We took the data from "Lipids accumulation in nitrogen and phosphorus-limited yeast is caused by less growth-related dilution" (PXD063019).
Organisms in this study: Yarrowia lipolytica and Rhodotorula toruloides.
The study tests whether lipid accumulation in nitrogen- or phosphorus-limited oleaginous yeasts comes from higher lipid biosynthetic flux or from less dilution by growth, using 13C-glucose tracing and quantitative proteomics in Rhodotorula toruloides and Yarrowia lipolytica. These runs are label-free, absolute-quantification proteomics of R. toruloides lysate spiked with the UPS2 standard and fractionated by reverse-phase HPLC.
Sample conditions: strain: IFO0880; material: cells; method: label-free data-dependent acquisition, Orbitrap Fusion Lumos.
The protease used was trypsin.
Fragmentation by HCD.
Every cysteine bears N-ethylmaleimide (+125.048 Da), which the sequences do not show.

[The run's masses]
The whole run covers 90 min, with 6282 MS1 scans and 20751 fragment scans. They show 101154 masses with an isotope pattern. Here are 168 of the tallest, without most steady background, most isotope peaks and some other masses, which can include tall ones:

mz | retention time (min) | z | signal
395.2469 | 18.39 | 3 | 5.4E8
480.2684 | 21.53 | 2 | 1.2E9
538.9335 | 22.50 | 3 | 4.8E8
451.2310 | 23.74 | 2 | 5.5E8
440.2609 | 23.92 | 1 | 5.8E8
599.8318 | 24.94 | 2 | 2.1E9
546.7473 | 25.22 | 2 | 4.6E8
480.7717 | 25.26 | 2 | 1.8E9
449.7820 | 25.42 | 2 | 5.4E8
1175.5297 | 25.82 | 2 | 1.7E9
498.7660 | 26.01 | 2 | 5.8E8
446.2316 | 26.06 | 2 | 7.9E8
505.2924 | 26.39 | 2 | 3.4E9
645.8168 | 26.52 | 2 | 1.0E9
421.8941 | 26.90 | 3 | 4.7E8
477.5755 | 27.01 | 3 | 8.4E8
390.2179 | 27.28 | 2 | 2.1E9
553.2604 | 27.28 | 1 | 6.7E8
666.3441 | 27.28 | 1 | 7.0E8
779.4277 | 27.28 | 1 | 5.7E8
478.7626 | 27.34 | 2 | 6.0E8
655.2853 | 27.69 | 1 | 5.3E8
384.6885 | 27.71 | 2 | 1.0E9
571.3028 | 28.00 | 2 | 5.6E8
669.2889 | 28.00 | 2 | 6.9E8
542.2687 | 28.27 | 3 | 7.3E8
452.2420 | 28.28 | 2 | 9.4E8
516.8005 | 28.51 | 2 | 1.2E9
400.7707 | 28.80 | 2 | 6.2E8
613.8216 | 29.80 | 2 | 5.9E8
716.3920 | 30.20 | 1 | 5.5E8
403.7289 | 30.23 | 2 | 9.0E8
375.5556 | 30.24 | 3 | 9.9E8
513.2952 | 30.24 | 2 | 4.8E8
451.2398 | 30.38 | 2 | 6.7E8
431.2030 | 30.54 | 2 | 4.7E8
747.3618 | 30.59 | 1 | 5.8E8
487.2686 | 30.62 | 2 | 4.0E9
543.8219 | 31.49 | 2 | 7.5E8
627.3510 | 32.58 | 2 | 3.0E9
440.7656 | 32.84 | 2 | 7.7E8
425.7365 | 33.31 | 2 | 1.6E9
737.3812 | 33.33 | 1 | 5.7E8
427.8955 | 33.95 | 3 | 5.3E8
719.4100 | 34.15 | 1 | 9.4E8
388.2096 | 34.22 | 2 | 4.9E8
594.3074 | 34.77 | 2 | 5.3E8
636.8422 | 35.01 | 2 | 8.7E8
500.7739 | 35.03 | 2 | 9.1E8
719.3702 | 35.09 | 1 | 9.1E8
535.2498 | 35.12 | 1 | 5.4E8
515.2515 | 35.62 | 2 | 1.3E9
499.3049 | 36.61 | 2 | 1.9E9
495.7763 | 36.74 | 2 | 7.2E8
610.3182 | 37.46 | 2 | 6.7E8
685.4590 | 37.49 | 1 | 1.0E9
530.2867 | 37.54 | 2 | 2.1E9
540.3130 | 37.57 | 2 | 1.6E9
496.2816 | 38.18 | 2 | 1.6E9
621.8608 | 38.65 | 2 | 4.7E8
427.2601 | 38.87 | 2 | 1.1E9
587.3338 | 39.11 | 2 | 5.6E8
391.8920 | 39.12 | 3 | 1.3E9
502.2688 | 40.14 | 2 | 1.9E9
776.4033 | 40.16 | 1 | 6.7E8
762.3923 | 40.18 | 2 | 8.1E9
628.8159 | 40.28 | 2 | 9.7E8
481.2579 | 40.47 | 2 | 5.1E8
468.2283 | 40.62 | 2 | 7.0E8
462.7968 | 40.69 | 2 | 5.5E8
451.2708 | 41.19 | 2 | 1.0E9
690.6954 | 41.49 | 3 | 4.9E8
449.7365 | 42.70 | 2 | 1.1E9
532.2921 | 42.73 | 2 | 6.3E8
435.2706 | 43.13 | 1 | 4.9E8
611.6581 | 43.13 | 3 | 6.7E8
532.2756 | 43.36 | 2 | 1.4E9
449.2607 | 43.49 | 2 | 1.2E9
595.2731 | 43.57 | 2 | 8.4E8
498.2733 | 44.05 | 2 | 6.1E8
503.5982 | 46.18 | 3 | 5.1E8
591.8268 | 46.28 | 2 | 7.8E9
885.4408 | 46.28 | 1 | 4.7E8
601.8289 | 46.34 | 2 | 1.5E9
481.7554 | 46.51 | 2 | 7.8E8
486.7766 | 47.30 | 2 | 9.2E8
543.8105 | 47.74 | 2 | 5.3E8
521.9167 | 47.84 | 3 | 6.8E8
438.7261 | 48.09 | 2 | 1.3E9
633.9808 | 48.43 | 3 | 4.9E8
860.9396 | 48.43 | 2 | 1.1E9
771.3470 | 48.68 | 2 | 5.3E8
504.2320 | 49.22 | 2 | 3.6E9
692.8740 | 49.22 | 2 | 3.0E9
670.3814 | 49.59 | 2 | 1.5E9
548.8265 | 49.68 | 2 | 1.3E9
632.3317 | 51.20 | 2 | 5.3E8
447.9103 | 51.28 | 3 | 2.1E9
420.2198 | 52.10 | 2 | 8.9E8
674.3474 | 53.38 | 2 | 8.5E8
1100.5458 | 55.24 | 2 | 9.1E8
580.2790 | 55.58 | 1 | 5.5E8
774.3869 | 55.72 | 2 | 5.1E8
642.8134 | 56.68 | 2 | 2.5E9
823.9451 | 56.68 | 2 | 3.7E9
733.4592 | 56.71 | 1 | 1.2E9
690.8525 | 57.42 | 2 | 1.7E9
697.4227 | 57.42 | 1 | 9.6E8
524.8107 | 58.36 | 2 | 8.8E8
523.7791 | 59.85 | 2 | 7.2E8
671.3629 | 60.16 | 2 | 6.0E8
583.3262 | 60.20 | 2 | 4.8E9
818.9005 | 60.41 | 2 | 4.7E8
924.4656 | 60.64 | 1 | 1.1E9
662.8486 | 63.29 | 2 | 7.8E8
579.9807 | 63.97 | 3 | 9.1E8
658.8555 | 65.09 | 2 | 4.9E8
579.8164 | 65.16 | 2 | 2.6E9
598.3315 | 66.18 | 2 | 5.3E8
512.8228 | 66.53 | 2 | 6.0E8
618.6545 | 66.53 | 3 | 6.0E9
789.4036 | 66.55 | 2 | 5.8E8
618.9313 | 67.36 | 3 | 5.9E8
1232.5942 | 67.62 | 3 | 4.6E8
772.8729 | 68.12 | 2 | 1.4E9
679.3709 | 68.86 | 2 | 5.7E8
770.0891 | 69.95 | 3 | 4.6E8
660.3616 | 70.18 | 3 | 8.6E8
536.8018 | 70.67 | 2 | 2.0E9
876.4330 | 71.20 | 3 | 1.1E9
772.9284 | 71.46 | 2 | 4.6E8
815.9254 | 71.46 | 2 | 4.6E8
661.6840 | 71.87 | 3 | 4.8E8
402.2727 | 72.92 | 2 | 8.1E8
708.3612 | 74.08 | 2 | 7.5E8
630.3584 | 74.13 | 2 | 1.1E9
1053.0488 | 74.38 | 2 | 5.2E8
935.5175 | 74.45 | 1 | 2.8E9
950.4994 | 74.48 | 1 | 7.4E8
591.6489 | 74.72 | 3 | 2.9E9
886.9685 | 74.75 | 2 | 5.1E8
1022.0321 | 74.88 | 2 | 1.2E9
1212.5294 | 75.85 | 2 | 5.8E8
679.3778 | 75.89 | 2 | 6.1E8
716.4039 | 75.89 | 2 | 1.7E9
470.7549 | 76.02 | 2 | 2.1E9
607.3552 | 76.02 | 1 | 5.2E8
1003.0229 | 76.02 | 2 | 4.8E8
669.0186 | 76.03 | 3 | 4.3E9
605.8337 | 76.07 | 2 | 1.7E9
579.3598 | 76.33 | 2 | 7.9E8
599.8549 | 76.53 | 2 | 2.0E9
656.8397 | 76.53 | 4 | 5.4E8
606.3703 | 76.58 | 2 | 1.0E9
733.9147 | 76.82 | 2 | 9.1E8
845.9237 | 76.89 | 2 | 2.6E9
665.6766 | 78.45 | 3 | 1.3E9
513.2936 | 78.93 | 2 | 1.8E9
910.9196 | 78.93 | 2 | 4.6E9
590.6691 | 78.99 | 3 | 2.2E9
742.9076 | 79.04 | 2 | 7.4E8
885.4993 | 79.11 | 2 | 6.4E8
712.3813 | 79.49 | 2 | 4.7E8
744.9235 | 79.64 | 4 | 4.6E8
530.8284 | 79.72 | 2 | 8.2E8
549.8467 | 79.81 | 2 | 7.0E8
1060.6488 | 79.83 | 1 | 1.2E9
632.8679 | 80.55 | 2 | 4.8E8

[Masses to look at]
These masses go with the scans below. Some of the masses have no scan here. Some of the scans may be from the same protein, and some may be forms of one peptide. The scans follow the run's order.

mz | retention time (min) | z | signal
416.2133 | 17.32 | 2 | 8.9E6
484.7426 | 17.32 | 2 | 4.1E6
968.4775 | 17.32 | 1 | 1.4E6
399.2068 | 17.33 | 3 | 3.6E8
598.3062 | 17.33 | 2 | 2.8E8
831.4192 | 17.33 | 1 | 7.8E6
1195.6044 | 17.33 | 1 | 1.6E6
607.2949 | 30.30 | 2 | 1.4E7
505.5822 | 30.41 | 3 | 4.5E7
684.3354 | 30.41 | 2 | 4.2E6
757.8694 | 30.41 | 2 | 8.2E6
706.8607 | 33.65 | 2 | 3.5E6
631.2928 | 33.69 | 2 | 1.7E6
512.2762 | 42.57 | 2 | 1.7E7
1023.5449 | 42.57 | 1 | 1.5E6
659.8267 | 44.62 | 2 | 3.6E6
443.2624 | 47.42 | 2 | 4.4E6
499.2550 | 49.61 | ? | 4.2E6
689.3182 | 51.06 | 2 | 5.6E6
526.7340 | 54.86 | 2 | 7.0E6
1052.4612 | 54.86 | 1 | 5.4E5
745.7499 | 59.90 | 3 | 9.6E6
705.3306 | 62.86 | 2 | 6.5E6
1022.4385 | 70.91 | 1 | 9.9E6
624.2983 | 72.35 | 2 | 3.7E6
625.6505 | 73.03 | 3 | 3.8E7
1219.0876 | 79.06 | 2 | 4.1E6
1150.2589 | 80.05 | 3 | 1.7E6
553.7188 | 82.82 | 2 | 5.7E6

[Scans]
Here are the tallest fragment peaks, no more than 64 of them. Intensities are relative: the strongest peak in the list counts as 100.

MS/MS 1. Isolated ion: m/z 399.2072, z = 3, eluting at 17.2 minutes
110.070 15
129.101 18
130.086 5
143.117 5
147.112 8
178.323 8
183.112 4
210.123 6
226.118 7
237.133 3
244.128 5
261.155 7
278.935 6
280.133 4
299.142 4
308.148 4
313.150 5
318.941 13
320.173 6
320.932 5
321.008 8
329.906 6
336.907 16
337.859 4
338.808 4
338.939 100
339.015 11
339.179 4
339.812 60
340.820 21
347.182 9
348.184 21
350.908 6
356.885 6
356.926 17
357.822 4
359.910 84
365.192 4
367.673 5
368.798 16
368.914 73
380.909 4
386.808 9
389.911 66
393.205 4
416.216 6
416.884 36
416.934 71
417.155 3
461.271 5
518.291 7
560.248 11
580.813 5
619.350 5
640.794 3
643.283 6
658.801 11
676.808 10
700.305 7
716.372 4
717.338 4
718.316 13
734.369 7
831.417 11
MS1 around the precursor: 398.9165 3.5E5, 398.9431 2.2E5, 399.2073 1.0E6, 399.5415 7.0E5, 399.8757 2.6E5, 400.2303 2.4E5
Likeliest peptide: QVHPDTGISNK
ID confidence: secure
Source protein: Histone H2B (FGENESH: predicted gene_2.166, A0A061BI63)
Peaks accounted for:
110.070	immonium H
129.101	y(1)-H2O
130.086	y(1)-NH3
147.112	y(1)
210.123	b(2)-H2O
244.128	y(2)-NH3
261.155	y(2)
280.133	b(5)-H2O^2
347.182	b(3)-H2O
348.184	y(3)
365.192	b(3)
393.205	precursor-H2O^3
416.216	y(8)^2
461.271	y(4)
518.291	y(5)
560.248	b(5)-NH3
717.338	b(7)-H2O
718.316	b(7)-NH3
734.369	y(7)
831.417	y(8)

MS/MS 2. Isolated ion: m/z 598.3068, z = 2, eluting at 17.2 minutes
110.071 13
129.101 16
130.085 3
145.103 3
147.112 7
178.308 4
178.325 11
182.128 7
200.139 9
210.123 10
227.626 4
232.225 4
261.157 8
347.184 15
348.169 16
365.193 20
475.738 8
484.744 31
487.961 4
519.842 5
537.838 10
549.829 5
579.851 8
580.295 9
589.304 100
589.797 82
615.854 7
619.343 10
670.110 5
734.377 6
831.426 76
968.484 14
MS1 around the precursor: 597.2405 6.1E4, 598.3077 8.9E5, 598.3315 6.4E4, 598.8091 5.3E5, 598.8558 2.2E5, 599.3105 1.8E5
Same neutral mass as scan 1, at another charge and at about the same time. The peaks in common include scan 1's b(3), y(1), y(2), y(7) and y(8).
Likeliest peptide: QVHPDTGISNK
ID confidence: secure
Source protein: Histone H2B (FGENESH: predicted gene_2.166, A0A061BI63)
Peaks accounted for:
110.071	immonium H
129.101	y(1)-H2O
130.085	y(1)-NH3
147.112	y(1)
200.139	a(2)
210.123	b(2)-H2O
261.157	y(2)
347.184	b(3)-H2O
348.169	b(3)-NH3
365.193	b(3)
475.738	y(9)-H2O^2
484.744	y(9)^2
589.304	precursor-H2O^2
589.797	precursor-NH3^2
619.343	y(6)
734.377	y(7)
831.426	y(8)
968.484	y(9)

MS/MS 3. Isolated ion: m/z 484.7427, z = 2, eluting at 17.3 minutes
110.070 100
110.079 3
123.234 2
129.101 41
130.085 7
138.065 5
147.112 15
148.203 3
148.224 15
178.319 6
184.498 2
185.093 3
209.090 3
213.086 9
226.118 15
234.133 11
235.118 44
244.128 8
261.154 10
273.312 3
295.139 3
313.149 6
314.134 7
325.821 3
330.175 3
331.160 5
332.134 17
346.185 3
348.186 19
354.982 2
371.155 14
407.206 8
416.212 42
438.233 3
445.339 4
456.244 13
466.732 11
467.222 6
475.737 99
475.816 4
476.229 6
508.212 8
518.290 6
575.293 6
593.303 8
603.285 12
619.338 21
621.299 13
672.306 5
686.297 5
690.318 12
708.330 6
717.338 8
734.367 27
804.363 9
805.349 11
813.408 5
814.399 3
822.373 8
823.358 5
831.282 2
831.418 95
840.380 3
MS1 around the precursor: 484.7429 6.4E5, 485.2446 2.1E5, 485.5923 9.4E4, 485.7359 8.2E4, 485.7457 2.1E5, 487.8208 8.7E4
Against scan 2, this peptide measures about 227.13 Da lighter. The two peak together, so the shorter may have broken off the longer in the ion source. The peaks in common include that scan's y(1), y(2), y(6), y(7) and y(8).
Likeliest peptide: HPDTGISNK
ID confidence: secure
Source protein: Histone H2B (FGENESH: predicted gene_2.166, A0A061BI63)
Peaks accounted for:
110.070	immonium H
129.101	y(1)-H2O
130.085	y(1)-NH3
147.112	y(1)
185.093	int PD-CO
213.086	int PD
235.118	b(2)
244.128	y(2)-NH3
261.154	y(2)
314.134	int PDT
330.175	y(3)-H2O
331.160	y(3)-NH3
332.134	b(3)-H2O
348.186	y(3)
371.155	int PDTG
407.206	y(8)-H2O^2
416.212	y(8)^2
475.737	precursor-H2O^2
476.229	precursor-NH3^2
508.212	b(5)
518.290	y(5)
593.303	a(6)
603.285	b(6)-H2O
619.338	y(6)
621.299	b(6)
690.318	b(7)-H2O
708.330	b(7)
717.338	y(7)-NH3
734.367	y(7)
804.363	b(8)-H2O
805.349	b(8)-NH3
813.408	y(8)-H2O
814.399	y(8)-NH3
822.373	b(8)
831.418	y(8)

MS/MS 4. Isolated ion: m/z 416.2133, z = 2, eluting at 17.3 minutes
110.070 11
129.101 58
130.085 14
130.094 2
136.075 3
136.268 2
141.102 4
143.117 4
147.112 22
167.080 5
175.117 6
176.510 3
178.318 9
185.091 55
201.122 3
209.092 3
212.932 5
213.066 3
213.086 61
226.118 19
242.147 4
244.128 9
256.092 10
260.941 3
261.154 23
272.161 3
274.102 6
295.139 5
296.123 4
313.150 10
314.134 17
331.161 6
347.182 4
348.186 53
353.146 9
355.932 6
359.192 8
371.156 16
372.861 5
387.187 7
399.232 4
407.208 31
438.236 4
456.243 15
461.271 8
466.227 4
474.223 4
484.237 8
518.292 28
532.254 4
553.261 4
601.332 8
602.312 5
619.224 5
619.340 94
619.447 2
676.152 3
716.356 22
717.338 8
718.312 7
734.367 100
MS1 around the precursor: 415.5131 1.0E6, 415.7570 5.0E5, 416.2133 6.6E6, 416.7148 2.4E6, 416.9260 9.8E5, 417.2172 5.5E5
Compared with scan 3, the neutral mass is about 137.06 Da lighter. The two peak together, so the shorter may have broken off the longer in the ion source. Recurring here: scan 3's y(1), y(2), y(3), y(5), y(6) and y(7). Moved by the same mass: scan 3's b(5) to 371.156 (b(4) here), b(6) to 484.237 (b(5) here).
Likeliest peptide: PDTGISNK
ID confidence: secure
Source protein: Histone H2B (FGENESH: predicted gene_2.166, A0A061BI63)
Peaks accounted for:
129.101	y(1)-H2O
130.085	y(1)-NH3
147.112	y(1)
185.091	a(2)
201.122	int IS
213.086	b(2)
244.128	y(2)-NH3
256.092	int DTG-H2O
261.154	y(2)
272.161	int TGI
274.102	int DTG
296.123	b(3)-H2O
314.134	b(3)
331.161	y(3)-NH3
348.186	y(3)
353.146	b(4)-H2O
359.192	int TGIS
371.156	b(4)
387.187	int DTGI
407.208	precursor-H2O^2
456.243	a(5)
461.271	y(4)
466.227	b(5)-H2O
484.237	b(5)
518.292	y(5)
553.261	b(6)-H2O
601.332	y(6)-H2O
602.312	y(6)-NH3
619.340	y(6)
716.356	y(7)-H2O
717.338	y(7)-NH3
734.367	y(7)

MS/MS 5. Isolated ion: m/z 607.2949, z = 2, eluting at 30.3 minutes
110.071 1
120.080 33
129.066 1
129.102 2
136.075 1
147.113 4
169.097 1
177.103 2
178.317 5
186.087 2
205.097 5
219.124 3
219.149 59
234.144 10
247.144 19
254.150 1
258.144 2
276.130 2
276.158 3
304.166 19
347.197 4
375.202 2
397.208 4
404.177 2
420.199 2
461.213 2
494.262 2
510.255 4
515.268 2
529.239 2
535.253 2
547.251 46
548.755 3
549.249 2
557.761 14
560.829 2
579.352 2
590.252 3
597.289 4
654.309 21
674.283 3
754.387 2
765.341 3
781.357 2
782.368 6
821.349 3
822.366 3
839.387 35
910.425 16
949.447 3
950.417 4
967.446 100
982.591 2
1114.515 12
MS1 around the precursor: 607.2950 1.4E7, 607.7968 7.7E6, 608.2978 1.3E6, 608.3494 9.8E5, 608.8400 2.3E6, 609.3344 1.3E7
Likeliest peptide: VFGAGQGSYAEK
ID confidence: secure
Source protein: Zinc-binding alcohol dehydrogenase (Rt10032_c20g6370, A0A511KPQ7)
Peaks accounted for:
120.080	immonium F
129.066	int GA
129.102	y(1)-H2O
136.075	immonium Y
147.113	y(1)
177.103	int FG-CO
186.087	int GQ
205.097	int FG
219.149	a(2)
247.144	b(2)
258.144	y(2)-H2O
276.158	y(2)
304.166	b(3)
375.202	b(4)
420.199	y(8)^2
510.255	y(4)
548.755	y(11)-H2O^2
549.249	y(11)-NH3^2
557.761	y(11)^2
597.289	y(5)
654.309	y(6)
765.341	y(7)-NH3
782.368	y(7)
822.366	y(8)-NH3
839.387	y(8)
910.425	y(9)
950.417	y(10)-NH3
967.446	y(10)
1114.515	y(11)

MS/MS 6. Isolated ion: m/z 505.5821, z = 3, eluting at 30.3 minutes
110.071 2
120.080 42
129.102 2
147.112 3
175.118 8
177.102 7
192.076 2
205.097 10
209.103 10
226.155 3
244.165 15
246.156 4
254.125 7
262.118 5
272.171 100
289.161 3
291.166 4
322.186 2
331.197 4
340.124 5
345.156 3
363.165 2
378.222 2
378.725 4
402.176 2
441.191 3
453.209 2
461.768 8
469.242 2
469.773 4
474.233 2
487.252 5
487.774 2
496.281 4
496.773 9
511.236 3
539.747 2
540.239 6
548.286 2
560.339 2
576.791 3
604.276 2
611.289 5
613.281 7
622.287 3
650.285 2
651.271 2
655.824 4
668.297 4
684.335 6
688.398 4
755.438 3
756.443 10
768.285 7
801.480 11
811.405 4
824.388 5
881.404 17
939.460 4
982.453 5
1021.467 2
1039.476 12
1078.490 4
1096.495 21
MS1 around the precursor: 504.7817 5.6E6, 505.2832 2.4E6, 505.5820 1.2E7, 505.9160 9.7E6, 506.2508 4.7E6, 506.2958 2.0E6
Likeliest peptide: FGGTGGVQSIHSDPR
ID confidence: secure
Source protein: RHTO0S28e00496g1_1 (RHTO0S_28e00496g, A0A061BHU1)
Peaks accounted for:
110.071	immonium H
120.080	immonium F
175.118	y(1)
177.102	a(2)
205.097	b(2)
262.118	b(3)
272.171	y(2)
340.124	int HSD
345.156	b(4)-H2O
363.165	b(4)
402.176	b(5)-H2O
453.209	int IHSD
474.233	y(4)
576.791	y(11)^2
611.289	y(5)
613.281	b(13)-H2O^2
622.287	b(13)^2
655.824	y(13)^2
684.335	y(14)^2
811.405	y(7)
939.460	y(8)
Probable co-eluting peptide: AHLQSLNVK, charge 2, m/z 505.29; its peaks: y(1) 147.112, b(2) 209.103, b(3) 322.186, y(5) 560.339, y(6) 688.398, y(7) 801.480

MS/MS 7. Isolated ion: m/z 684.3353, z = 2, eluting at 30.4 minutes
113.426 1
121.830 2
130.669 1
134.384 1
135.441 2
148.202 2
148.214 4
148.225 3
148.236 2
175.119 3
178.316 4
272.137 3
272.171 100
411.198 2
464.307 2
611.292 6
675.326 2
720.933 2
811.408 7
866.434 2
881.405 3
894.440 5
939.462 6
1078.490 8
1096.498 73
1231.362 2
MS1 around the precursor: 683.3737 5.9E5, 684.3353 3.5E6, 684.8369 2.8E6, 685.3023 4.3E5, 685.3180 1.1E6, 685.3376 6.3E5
Against scan 6, this peptide measures about 147.07 Da lighter. The two peak together, so the shorter may have broken off the longer in the ion source. Recurring here: scan 6's y(1), y(2), y(5), y(7) and y(8).
Likeliest peptide: GGTGGVQSIHSDPR
ID confidence: probable
Source protein: RHTO0S28e00496g1_1 (RHTO0S_28e00496g, A0A061BHU1)
Peaks accounted for:
175.119	y(1)
272.171	y(2)
411.198	b(6)-H2O
611.292	y(5)
675.326	precursor-H2O^2
811.408	y(7)
894.440	b(10)
939.462	y(8)
1078.490	b(12)-H2O
1096.498	b(12)

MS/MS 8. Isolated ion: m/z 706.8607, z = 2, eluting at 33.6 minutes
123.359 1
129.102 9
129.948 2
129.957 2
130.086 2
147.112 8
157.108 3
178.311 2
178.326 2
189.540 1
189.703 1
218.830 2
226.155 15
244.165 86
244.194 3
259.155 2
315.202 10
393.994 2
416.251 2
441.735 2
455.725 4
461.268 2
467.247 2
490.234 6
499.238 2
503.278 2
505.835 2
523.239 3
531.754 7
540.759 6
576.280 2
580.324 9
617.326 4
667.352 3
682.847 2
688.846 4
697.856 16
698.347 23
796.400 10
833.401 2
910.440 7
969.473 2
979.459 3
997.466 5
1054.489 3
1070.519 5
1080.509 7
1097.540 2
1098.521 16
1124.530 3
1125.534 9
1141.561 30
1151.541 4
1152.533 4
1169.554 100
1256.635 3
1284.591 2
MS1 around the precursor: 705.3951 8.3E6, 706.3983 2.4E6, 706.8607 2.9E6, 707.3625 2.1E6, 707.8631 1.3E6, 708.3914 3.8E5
Likeliest peptide: RFYISENSTAPK
ID confidence: secure
Source protein: RHTO0S28e00496g1_1 (RHTO0S_28e00496g, A0A061BHU1)
Peaks accounted for:
129.102	y(1)-H2O
130.086	y(1)-NH3
147.112	y(1)
226.155	y(2)-H2O
244.165	y(2)
315.202	y(3)
416.251	y(4)
455.725	b(7)^2
490.234	b(8)-H2O^2
499.238	b(8)^2
503.278	y(5)
540.759	b(9)-H2O^2
576.280	b(10)-H2O^2
580.324	b(4)
617.326	y(6)
667.352	b(5)
697.856	precursor-H2O^2
698.347	precursor-NH3^2
796.400	b(6)
833.401	y(8)
910.440	b(7)
969.473	a(8)
979.459	b(8)-H2O
997.466	b(8)
1070.519	a(9)
1080.509	b(9)-H2O
1098.521	b(9)
1141.561	a(10)
1151.541	b(10)-H2O
1152.533	b(10)-NH3
1169.554	b(10)

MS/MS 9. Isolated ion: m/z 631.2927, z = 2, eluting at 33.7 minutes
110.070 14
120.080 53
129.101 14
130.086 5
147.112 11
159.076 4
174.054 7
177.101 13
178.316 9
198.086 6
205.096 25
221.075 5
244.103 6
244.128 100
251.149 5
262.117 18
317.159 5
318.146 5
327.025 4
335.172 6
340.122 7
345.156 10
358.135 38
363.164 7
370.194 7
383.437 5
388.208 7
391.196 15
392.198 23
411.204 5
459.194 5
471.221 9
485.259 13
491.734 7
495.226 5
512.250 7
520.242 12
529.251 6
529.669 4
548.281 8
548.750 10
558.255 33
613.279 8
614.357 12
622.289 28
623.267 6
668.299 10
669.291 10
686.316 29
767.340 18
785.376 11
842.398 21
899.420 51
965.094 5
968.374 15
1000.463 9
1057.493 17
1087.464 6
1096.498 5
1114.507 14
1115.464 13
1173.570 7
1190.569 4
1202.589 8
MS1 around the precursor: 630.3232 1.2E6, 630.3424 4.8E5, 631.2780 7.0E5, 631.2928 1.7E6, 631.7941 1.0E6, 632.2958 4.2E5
Against scan 6, this peptide measures about 253.15 Da lighter. The peaks in common include that scan's b(2), b(3) and b(4). Shifted by that mass, divided by the ion's charge: that scan's y(4) to 221.075 (y(2) here), y(5) to 358.135 (y(3) here), y(7) to 558.255 (y(5) here), y(8) to 686.316 (y(6) here), y(13)^2 to 529.251 (y(11)^2 here).
Likeliest peptide: FGGTGGVQSIHSD
ID confidence: secure
Source protein: RHTO0S28e00496g1_1 (RHTO0S_28e00496g, A0A061BHU1)
Peaks accounted for:
110.070	immonium H
120.080	immonium F
159.076	int GT
177.101	a(2)
205.096	b(2)
221.075	y(2)
251.149	int IH
262.117	b(3)
335.172	a(4)
340.122	y(3)-H2O
345.156	b(4)-H2O
358.135	y(3)
363.164	b(4)
459.194	b(6)-H2O
471.221	y(4)
491.734	y(10)-H2O^2
512.250	b(11)-H2O^2
520.242	y(11)-H2O^2
529.251	y(11)^2
548.750	y(12)-H2O^2
558.255	y(5)
622.289	precursor-H2O^2
668.299	y(6)-H2O
669.291	y(6)-NH3
686.316	y(6)
785.376	y(7)
842.398	y(8)
899.420	y(9)
1000.463	y(10)
1057.493	y(11)
1096.498	y(12)-H2O
1114.507	y(12)

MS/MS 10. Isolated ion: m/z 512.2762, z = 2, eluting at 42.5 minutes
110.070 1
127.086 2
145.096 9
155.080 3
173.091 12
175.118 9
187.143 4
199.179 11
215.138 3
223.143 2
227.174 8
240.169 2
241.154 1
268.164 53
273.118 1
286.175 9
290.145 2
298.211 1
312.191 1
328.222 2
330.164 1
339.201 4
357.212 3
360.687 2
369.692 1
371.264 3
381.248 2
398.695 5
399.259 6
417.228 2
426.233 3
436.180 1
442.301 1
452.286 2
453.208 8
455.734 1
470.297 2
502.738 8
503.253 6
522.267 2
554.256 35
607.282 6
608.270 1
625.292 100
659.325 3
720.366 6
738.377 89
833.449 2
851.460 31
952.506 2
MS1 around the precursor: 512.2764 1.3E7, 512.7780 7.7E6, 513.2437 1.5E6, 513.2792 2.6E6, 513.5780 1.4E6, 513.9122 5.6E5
Likeliest peptide: ATILATYDR
ID confidence: secure
Source protein: Translation repressor (FGENESH: predicted gene_1.62, A0A0K3CAM2)
Peaks accounted for:
145.096	a(2)
155.080	b(2)-H2O
173.091	b(2)
175.118	y(1)
187.143	int TI-CO
199.179	int IL-CO
215.138	int TI
227.174	int IL
268.164	b(3)-H2O
273.118	y(2)-NH3
286.175	b(3)
290.145	y(2)
298.211	int ILA
328.222	int TIL
360.687	y(6)-H2O^2
369.692	y(6)^2
371.264	a(4)
381.248	b(4)-H2O
399.259	b(4)
417.228	y(7)-H2O^2
426.233	y(7)^2
436.180	y(3)-NH3
442.301	a(5)
452.286	b(5)-H2O
453.208	y(3)
470.297	b(5)
554.256	y(4)
607.282	y(5)-H2O
608.270	y(5)-NH3
625.292	y(5)
720.366	y(6)-H2O
738.377	y(6)
833.449	y(7)-H2O
851.460	y(7)
952.506	y(8)

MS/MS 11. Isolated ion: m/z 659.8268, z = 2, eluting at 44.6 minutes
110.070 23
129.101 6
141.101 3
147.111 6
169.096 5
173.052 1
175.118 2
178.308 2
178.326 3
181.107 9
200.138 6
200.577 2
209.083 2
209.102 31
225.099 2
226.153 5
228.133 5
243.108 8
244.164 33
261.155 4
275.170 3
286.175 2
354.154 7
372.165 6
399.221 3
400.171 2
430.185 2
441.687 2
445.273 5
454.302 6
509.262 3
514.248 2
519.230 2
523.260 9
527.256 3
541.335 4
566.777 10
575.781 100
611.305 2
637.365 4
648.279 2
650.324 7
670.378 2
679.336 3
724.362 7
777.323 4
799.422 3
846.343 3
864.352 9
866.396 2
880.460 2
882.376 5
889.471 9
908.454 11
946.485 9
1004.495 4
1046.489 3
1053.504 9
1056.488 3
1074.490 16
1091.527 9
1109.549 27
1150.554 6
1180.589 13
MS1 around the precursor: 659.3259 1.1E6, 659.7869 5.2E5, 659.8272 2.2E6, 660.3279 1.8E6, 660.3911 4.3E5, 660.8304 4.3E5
Likeliest peptide: HAYFEESPLPK isolated at M+1
ID confidence: secure
Source protein: cyclin-dependent kinase (FGENESH: predicted gene_2.94, A0A0K3C5S3)
Peaks accounted for:
110.070	immonium H
129.101	y(1)-H2O
147.111	y(1)
181.107	a(2)
209.102	b(2)
226.153	y(2)-H2O
244.164	y(2)
354.154	b(3)-H2O
372.165	b(3)
454.302	y(4)
519.230	b(4)
541.335	y(5)
648.279	b(5)
650.324	precursor-H2O^2
670.378	y(6)
777.323	b(6)
799.422	y(7)
846.343	b(7)-H2O
864.352	b(7)
946.485	y(8)
1046.489	a(9)
1056.488	b(9)-H2O
1074.490	b(9)
1091.527	y(9)-H2O
1109.549	y(9)
1180.589	y(10)

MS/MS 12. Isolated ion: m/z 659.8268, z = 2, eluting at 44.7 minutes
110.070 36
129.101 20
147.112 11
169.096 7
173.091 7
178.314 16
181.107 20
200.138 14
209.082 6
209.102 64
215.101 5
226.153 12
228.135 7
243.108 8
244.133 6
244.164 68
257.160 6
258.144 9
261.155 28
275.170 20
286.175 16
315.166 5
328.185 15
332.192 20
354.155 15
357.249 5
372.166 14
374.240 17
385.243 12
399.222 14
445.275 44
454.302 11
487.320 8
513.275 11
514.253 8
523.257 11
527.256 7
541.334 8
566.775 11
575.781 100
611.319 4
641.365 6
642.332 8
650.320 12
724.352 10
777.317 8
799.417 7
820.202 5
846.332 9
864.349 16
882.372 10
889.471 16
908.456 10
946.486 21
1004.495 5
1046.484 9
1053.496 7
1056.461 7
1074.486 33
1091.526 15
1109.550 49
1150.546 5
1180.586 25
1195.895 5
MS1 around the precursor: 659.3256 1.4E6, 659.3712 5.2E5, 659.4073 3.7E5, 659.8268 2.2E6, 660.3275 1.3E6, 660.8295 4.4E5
Likeliest peptide: HAYFEESPLPK isolated at M+1
ID confidence: secure
Source protein: cyclin-dependent kinase (FGENESH: predicted gene_2.94, A0A0K3C5S3)
Peaks accounted for:
110.070	immonium H
129.101	y(1)-H2O
147.112	y(1)
181.107	a(2)
209.102	b(2)
226.153	y(2)-H2O
244.164	y(2)
354.155	b(3)-H2O
357.249	y(3)
372.166	b(3)
454.302	y(4)
541.334	y(5)
650.320	precursor-H2O^2
777.317	b(6)
799.417	y(7)
846.332	b(7)-H2O
864.349	b(7)
946.486	y(8)
1046.484	a(9)
1074.486	b(9)
1109.550	y(9)
1180.586	y(10)

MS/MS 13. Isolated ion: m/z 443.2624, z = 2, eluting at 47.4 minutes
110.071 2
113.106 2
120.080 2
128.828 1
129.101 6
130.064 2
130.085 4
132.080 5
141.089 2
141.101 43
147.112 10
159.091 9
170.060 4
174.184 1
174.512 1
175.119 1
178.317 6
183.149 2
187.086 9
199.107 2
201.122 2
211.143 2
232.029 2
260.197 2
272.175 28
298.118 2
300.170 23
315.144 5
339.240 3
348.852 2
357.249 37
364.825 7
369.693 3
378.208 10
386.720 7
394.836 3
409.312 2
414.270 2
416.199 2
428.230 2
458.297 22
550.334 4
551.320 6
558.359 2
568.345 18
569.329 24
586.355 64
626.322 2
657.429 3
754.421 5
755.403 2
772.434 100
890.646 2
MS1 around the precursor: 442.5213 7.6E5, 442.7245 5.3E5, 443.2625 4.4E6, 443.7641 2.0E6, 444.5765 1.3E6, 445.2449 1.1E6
Likeliest peptide: IWQTPLK
ID confidence: secure
Source protein: RHTO0S28e00496g1_1 (RHTO0S_28e00496g, A0A061BHU1)
Peaks accounted for:
129.101	y(1)-H2O
130.085	y(1)-NH3
147.112	y(1)
159.091	immonium W
183.149	int PL-CO
199.107	int TP
211.143	int PL
260.197	y(2)
272.175	a(2)
300.170	b(2)
315.144	int WQ
339.240	y(3)-H2O
357.249	y(3)
378.208	y(6)-NH3^2
386.720	y(6)^2
428.230	b(3)
458.297	y(4)
568.345	y(5)-H2O
569.329	y(5)-NH3
586.355	y(5)
754.421	y(6)-H2O
755.403	y(6)-NH3
772.434	y(6)

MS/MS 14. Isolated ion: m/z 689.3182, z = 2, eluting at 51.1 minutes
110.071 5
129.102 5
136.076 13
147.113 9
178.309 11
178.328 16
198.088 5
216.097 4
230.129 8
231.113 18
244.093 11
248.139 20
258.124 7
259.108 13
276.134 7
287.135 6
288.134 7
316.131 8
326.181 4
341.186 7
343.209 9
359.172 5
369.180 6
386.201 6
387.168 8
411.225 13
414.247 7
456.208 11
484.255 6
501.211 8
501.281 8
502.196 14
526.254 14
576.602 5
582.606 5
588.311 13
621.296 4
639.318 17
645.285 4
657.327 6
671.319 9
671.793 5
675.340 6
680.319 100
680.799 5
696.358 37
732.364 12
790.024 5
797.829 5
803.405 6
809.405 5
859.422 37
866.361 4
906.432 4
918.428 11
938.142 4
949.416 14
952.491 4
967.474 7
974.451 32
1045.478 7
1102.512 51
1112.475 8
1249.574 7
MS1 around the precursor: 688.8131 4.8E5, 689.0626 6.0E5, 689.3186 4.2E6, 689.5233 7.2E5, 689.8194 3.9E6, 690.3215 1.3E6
Likeliest peptide: QFGADYGIDYTK
ID confidence: secure
Source protein: Zinc-binding alcohol dehydrogenase (Rt10032_c20g6370, A0A511KPQ7)
Peaks accounted for:
129.102	y(1)-H2O
136.076	immonium Y
147.113	y(1)
244.093	int GAD
248.139	a(2)
258.124	b(2)-H2O
259.108	b(2)-NH3
276.134	b(2)
316.131	b(3)-NH3
387.168	b(4)-NH3
411.225	y(3)
501.211	b(5)-H2O
502.196	b(5)-NH3
526.254	y(4)
680.319	precursor-H2O^2
680.799	precursor-NH3^2
696.358	y(6)
859.422	y(7)
949.416	b(9)-H2O
974.451	y(8)
1045.478	y(9)
1102.512	y(10)
1112.475	b(10)-H2O
1249.574	y(11)

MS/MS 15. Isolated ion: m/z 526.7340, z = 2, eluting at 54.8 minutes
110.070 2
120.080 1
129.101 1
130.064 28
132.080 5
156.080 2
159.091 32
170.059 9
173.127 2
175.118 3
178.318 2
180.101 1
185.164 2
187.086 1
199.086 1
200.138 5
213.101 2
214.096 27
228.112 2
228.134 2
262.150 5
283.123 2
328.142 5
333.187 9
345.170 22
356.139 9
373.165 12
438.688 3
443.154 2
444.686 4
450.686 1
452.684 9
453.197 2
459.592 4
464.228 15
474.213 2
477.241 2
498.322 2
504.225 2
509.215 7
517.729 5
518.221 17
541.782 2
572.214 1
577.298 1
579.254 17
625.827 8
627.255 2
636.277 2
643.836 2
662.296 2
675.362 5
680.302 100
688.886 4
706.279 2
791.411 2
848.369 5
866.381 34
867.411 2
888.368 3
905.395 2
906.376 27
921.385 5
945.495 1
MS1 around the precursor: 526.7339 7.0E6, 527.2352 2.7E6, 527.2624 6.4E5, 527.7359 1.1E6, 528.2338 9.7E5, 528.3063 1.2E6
Likeliest peptide: WWTDMASR
ID confidence: secure
Source protein: RHTO0S01e08152g1_1 (RHTO0S_01e08152g, A0A061AE74)
Peaks accounted for:
159.091	immonium W
175.118	y(1)
262.150	y(2)
333.187	y(3)
345.170	a(2)
373.165	b(2)
464.228	y(4)
474.213	b(3)
517.729	precursor-H2O^2
518.221	precursor-NH3^2
579.254	y(5)
662.296	y(6)-H2O
680.302	y(6)
848.369	y(7)-H2O
866.381	y(7)

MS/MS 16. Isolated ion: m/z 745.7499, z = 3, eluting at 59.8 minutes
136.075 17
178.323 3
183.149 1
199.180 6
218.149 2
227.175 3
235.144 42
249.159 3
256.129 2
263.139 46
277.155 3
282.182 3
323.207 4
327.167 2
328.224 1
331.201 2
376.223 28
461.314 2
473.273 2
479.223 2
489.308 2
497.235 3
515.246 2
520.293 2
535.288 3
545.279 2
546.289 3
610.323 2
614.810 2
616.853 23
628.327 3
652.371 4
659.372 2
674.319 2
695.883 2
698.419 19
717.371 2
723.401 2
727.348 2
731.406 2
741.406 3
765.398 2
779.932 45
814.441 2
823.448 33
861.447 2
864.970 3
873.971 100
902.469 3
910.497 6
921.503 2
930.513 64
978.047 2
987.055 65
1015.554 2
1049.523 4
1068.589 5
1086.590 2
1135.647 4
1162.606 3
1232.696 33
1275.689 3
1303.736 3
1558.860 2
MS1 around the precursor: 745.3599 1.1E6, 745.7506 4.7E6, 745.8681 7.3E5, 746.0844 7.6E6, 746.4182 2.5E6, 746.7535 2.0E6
Likeliest peptide: VYLITSPASAPPKPDPAAQLAK
ID confidence: secure
Source protein: Mitochondrial carrier domain-containing protein (AAT19DRAFT_9695, A0A2T0A0P0)
Peaks accounted for:
136.075	immonium Y
199.180	int LI-CO
218.149	y(2)
227.175	int LI
235.144	a(2)
249.159	int YL-CO
256.129	int SPA
263.139	b(2)
277.155	int YL
323.207	int PPK
327.167	int PASA
328.224	int LIT
376.223	b(3)
461.314	a(4)
489.308	b(4)
535.288	int PPKPD
616.853	y(12)^2
652.371	y(13)^2
659.372	b(6)-H2O
695.883	y(14)^2
698.419	y(7)
731.406	y(15)^2
779.932	y(16)^2
814.441	y(17)-H2O^2
823.448	y(17)^2
864.970	y(18)-H2O^2
873.971	y(18)^2
910.497	y(9)
921.503	y(19)-H2O^2
930.513	y(19)^2
978.047	y(20)-H2O^2
987.055	y(20)^2
1068.589	y(21)^2
1135.647	y(11)
1232.696	y(12)
1303.736	y(13)
1558.860	y(16)

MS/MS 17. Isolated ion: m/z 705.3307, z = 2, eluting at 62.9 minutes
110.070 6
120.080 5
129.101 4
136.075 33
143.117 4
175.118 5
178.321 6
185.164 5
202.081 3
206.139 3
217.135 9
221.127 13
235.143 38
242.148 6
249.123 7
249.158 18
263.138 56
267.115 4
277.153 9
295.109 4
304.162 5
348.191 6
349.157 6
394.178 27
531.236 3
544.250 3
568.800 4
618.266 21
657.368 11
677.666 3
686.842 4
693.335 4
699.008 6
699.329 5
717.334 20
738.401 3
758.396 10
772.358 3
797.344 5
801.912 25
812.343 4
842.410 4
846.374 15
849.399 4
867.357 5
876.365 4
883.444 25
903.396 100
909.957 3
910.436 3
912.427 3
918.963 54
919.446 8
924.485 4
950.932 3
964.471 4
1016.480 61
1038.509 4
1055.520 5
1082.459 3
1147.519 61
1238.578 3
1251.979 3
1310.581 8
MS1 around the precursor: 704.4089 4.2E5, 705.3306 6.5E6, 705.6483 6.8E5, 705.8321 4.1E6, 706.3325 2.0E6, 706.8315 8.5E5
Likeliest peptide: VYMLGEVSQCR
ID confidence: secure
Source protein: BY PROTMAP: gi|472580857|gb|EMS18624.1| Xaa-Pro dipeptidase [Rhodosporidium toruloides NP11] gi|647403497|emb|CDR49611.1| RHTO0S28e01640g1_1 [Rhodosporidium toruloides] (FGENESH: predicted gene_5.200, A0A0K3CAP4)
Peaks accounted for:
136.075	immonium Y
175.118	y(1)
235.143	a(2)
263.138	b(2)
267.115	int YM-CO
295.109	int YM
394.178	b(3)
531.236	y(3)
618.266	y(4)
717.334	y(5)
846.374	y(6)
903.396	y(7)
1016.480	y(8)
1147.519	y(9)
1310.581	y(10)

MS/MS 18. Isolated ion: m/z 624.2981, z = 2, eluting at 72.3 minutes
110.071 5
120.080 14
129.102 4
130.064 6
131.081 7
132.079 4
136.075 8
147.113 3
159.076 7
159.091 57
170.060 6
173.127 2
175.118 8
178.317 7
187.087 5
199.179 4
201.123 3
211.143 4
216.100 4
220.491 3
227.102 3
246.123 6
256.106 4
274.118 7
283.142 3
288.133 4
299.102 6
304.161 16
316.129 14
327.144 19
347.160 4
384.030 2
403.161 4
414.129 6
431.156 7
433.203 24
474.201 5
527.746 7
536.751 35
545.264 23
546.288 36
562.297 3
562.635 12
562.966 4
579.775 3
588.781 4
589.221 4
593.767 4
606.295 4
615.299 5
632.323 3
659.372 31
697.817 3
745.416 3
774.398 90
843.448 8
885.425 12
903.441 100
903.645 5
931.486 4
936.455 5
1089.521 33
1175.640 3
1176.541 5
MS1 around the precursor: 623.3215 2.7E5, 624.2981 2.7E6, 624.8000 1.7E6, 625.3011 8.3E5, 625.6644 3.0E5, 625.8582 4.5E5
Likeliest peptide: ASWEDLLEER
ID confidence: secure
Source protein: a variant or close relative of RNA polymerase II subunit B1 CTD phosphatase RPAP2 homolog (RHTO0S_13e03290g, A0A061BAE8)
Peaks accounted for:
131.081	a(2)
159.076	b(2)
159.091	immonium W
175.118	y(1)
246.123	int SW-CO
256.106	int SW-H2O
274.118	int SW
288.133	int WE-CO
304.161	y(2)
316.129	int WE
327.144	b(3)-H2O
403.161	int SWE
431.156	int WED
433.203	y(3)
474.201	b(4)
536.751	y(8)-NH3^2
545.264	y(8)^2
546.288	y(4)
579.775	y(9)-H2O^2
588.781	y(9)^2
589.221	b(5)
659.372	y(5)
774.398	y(6)
885.425	y(7)-H2O
903.441	y(7)
1089.521	y(8)
1176.541	y(9)

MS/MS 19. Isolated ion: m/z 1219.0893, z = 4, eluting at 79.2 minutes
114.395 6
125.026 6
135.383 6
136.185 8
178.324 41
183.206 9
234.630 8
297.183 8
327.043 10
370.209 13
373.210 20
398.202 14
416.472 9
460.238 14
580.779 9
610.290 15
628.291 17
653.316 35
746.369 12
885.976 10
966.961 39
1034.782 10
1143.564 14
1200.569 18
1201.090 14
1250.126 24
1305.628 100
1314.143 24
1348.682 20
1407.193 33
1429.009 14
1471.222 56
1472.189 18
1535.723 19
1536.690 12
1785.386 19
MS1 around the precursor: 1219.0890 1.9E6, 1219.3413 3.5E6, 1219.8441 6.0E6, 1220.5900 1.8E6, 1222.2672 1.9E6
Likeliest peptide: no confident match

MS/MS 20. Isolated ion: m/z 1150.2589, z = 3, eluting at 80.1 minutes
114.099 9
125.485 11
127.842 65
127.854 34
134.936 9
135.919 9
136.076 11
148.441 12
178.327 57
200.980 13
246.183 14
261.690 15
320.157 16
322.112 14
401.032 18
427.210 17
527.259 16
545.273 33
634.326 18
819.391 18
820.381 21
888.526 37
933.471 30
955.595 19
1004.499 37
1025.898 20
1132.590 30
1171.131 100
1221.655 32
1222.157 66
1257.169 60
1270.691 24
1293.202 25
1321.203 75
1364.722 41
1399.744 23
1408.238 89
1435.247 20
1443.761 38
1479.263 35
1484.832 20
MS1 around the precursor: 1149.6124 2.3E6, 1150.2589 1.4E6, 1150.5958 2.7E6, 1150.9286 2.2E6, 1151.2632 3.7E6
Likeliest peptide: AFTTAAASSGAATPTIDESTLLTEADLERPTLVK
ID confidence: probable
Source protein: Cytokine-induced anti-apoptosis inhibitor 1, Fe-S biogenesis-domain containing protein (AAT19DRAFT_12287, A0A2T0AFS9)
Peaks accounted for:
246.183	y(2)
320.157	b(3)
545.273	b(6)-H2O
634.326	b(7)
955.595	y(8)
1171.131	y(21)^2
1221.655	y(22)^2
1222.157	y(22)^2+i
1257.169	y(23)^2
1270.691	y(11)
1321.203	y(25)^2
1364.722	y(26)^2
1399.744	y(27)-NH3^2
1408.238	y(27)^2
1435.247	y(28)-NH3^2
1443.761	y(28)^2
1479.263	y(29)^2
1484.832	y(13)

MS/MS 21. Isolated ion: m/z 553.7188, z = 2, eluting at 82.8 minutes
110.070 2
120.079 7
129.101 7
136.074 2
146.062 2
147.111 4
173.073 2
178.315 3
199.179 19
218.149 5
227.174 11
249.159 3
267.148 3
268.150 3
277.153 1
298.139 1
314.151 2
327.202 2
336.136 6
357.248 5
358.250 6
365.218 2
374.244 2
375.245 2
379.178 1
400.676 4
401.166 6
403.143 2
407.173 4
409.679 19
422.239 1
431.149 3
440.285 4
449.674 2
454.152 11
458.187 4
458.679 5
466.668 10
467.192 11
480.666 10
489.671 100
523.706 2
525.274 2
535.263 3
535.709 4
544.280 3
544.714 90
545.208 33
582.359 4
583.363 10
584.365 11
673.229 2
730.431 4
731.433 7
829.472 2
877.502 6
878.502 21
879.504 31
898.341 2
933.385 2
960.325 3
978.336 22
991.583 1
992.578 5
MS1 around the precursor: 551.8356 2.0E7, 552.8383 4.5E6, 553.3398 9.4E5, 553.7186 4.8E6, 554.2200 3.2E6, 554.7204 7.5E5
Likeliest peptide: unknown

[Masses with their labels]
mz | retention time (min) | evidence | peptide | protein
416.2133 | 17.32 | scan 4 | PDTGISNK | Histone H2B (A0A061BI63)
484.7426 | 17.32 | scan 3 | HPDTGISNK | Histone H2B (A0A061BI63)
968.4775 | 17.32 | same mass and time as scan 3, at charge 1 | HPDTGISNK | Histone H2B (A0A061BI63)
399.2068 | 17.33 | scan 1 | QVHPDTGISNK | Histone H2B (A0A061BI63)
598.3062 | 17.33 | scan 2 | QVHPDTGISNK | Histone H2B (A0A061BI63)
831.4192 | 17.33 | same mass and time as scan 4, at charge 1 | PDTGISNK | Histone H2B (A0A061BI63)
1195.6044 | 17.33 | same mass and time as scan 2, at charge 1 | QVHPDTGISNK | Histone H2B (A0A061BI63)
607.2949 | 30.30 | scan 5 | VFGAGQGSYAEK | Zinc-binding alcohol dehydrogenase (A0A511KPQ7)
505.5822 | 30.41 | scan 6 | FGGTGGVQSIHSDPR | RHTO0S28e00496g1_1 (A0A061BHU1)
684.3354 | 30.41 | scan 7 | GGTGGVQSIHSDPR | RHTO0S28e00496g1_1 (A0A061BHU1)
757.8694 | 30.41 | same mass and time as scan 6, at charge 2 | FGGTGGVQSIHSDPR | RHTO0S28e00496g1_1 (A0A061BHU1)
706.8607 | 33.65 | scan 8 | RFYISENSTAPK | RHTO0S28e00496g1_1 (A0A061BHU1)
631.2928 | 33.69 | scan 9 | FGGTGGVQSIHSD | RHTO0S28e00496g1_1 (A0A061BHU1)
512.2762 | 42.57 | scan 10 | ATILATYDR | Translation repressor (A0A0K3CAM2)
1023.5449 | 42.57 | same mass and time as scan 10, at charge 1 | ATILATYDR | Translation repressor (A0A0K3CAM2)
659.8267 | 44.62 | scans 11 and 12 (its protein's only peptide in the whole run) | HAYFEESPLPK isolated at M+1 | cyclin-dependent kinase (A0A0K3C5S3) (rests on one peptide)
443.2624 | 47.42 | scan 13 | IWQTPLK | RHTO0S28e00496g1_1 (A0A061BHU1)
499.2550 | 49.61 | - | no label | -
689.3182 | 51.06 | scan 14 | QFGADYGIDYTK | Zinc-binding alcohol dehydrogenase (A0A511KPQ7)
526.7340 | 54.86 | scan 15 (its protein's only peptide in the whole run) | WWTDMASR | RHTO0S01e08152g1_1 (A0A061AE74) (rests on one peptide)
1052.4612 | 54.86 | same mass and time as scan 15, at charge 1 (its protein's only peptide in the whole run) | WWTDMASR | RHTO0S01e08152g1_1 (A0A061AE74) (rests on one peptide)
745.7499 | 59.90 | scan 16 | VYLITSPASAPPKPDPAAQLAK | Mitochondrial carrier domain-containing protein (A0A2T0A0P0)
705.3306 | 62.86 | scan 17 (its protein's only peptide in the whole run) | VYMLGEVSQCR | BY PROTMAP: gi|472580857|gb|EMS18624.1| Xaa-Pro dipeptidase [Rhodosporidium toruloides NP11] gi|647403497|emb|CDR49611.1| RHTO0S28e01640g1_1 [Rhodosporidium toruloides] (A0A0K3CAP4) (rests on one peptide)
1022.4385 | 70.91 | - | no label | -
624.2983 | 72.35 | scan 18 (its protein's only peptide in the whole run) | ASWEDLLEER | a variant or close relative of RNA polymerase II subunit B1 CTD phosphatase RPAP2 homolog (A0A061BAE8) (rests on one peptide)
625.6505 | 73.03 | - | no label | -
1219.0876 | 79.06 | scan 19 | no label | -
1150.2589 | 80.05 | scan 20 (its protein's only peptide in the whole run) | AFTTAAASSGAATPTIDESTLLTEADLERPTLVK | Cytokine-induced anti-apoptosis inhibitor 1, Fe-S biogenesis-domain containing protein (A0A2T0AFS9) (rests on one peptide)
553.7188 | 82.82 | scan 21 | no label | -

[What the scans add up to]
- Scans 1, 2, 3 and 4: 3 peptides of Histone H2B (FGENESH: predicted gene_2.166, A0A061BI63). These scans cover residues 66-76 of its 144 residues.
- Scans 5 and 14: 2 peptides of Zinc-binding alcohol dehydrogenase (Rt10032_c20g6370, A0A511KPQ7). These scans cover residues 121-132 and 217-228 of its 367 residues.
- Scans 6, 7, 8, 9 and 13: 5 peptides of RHTO0S28e00496g1_1 (RHTO0S_28e00496g, A0A061BHU1). These scans cover residues 109-115, 150-164 and 188-199 of its 252 residues.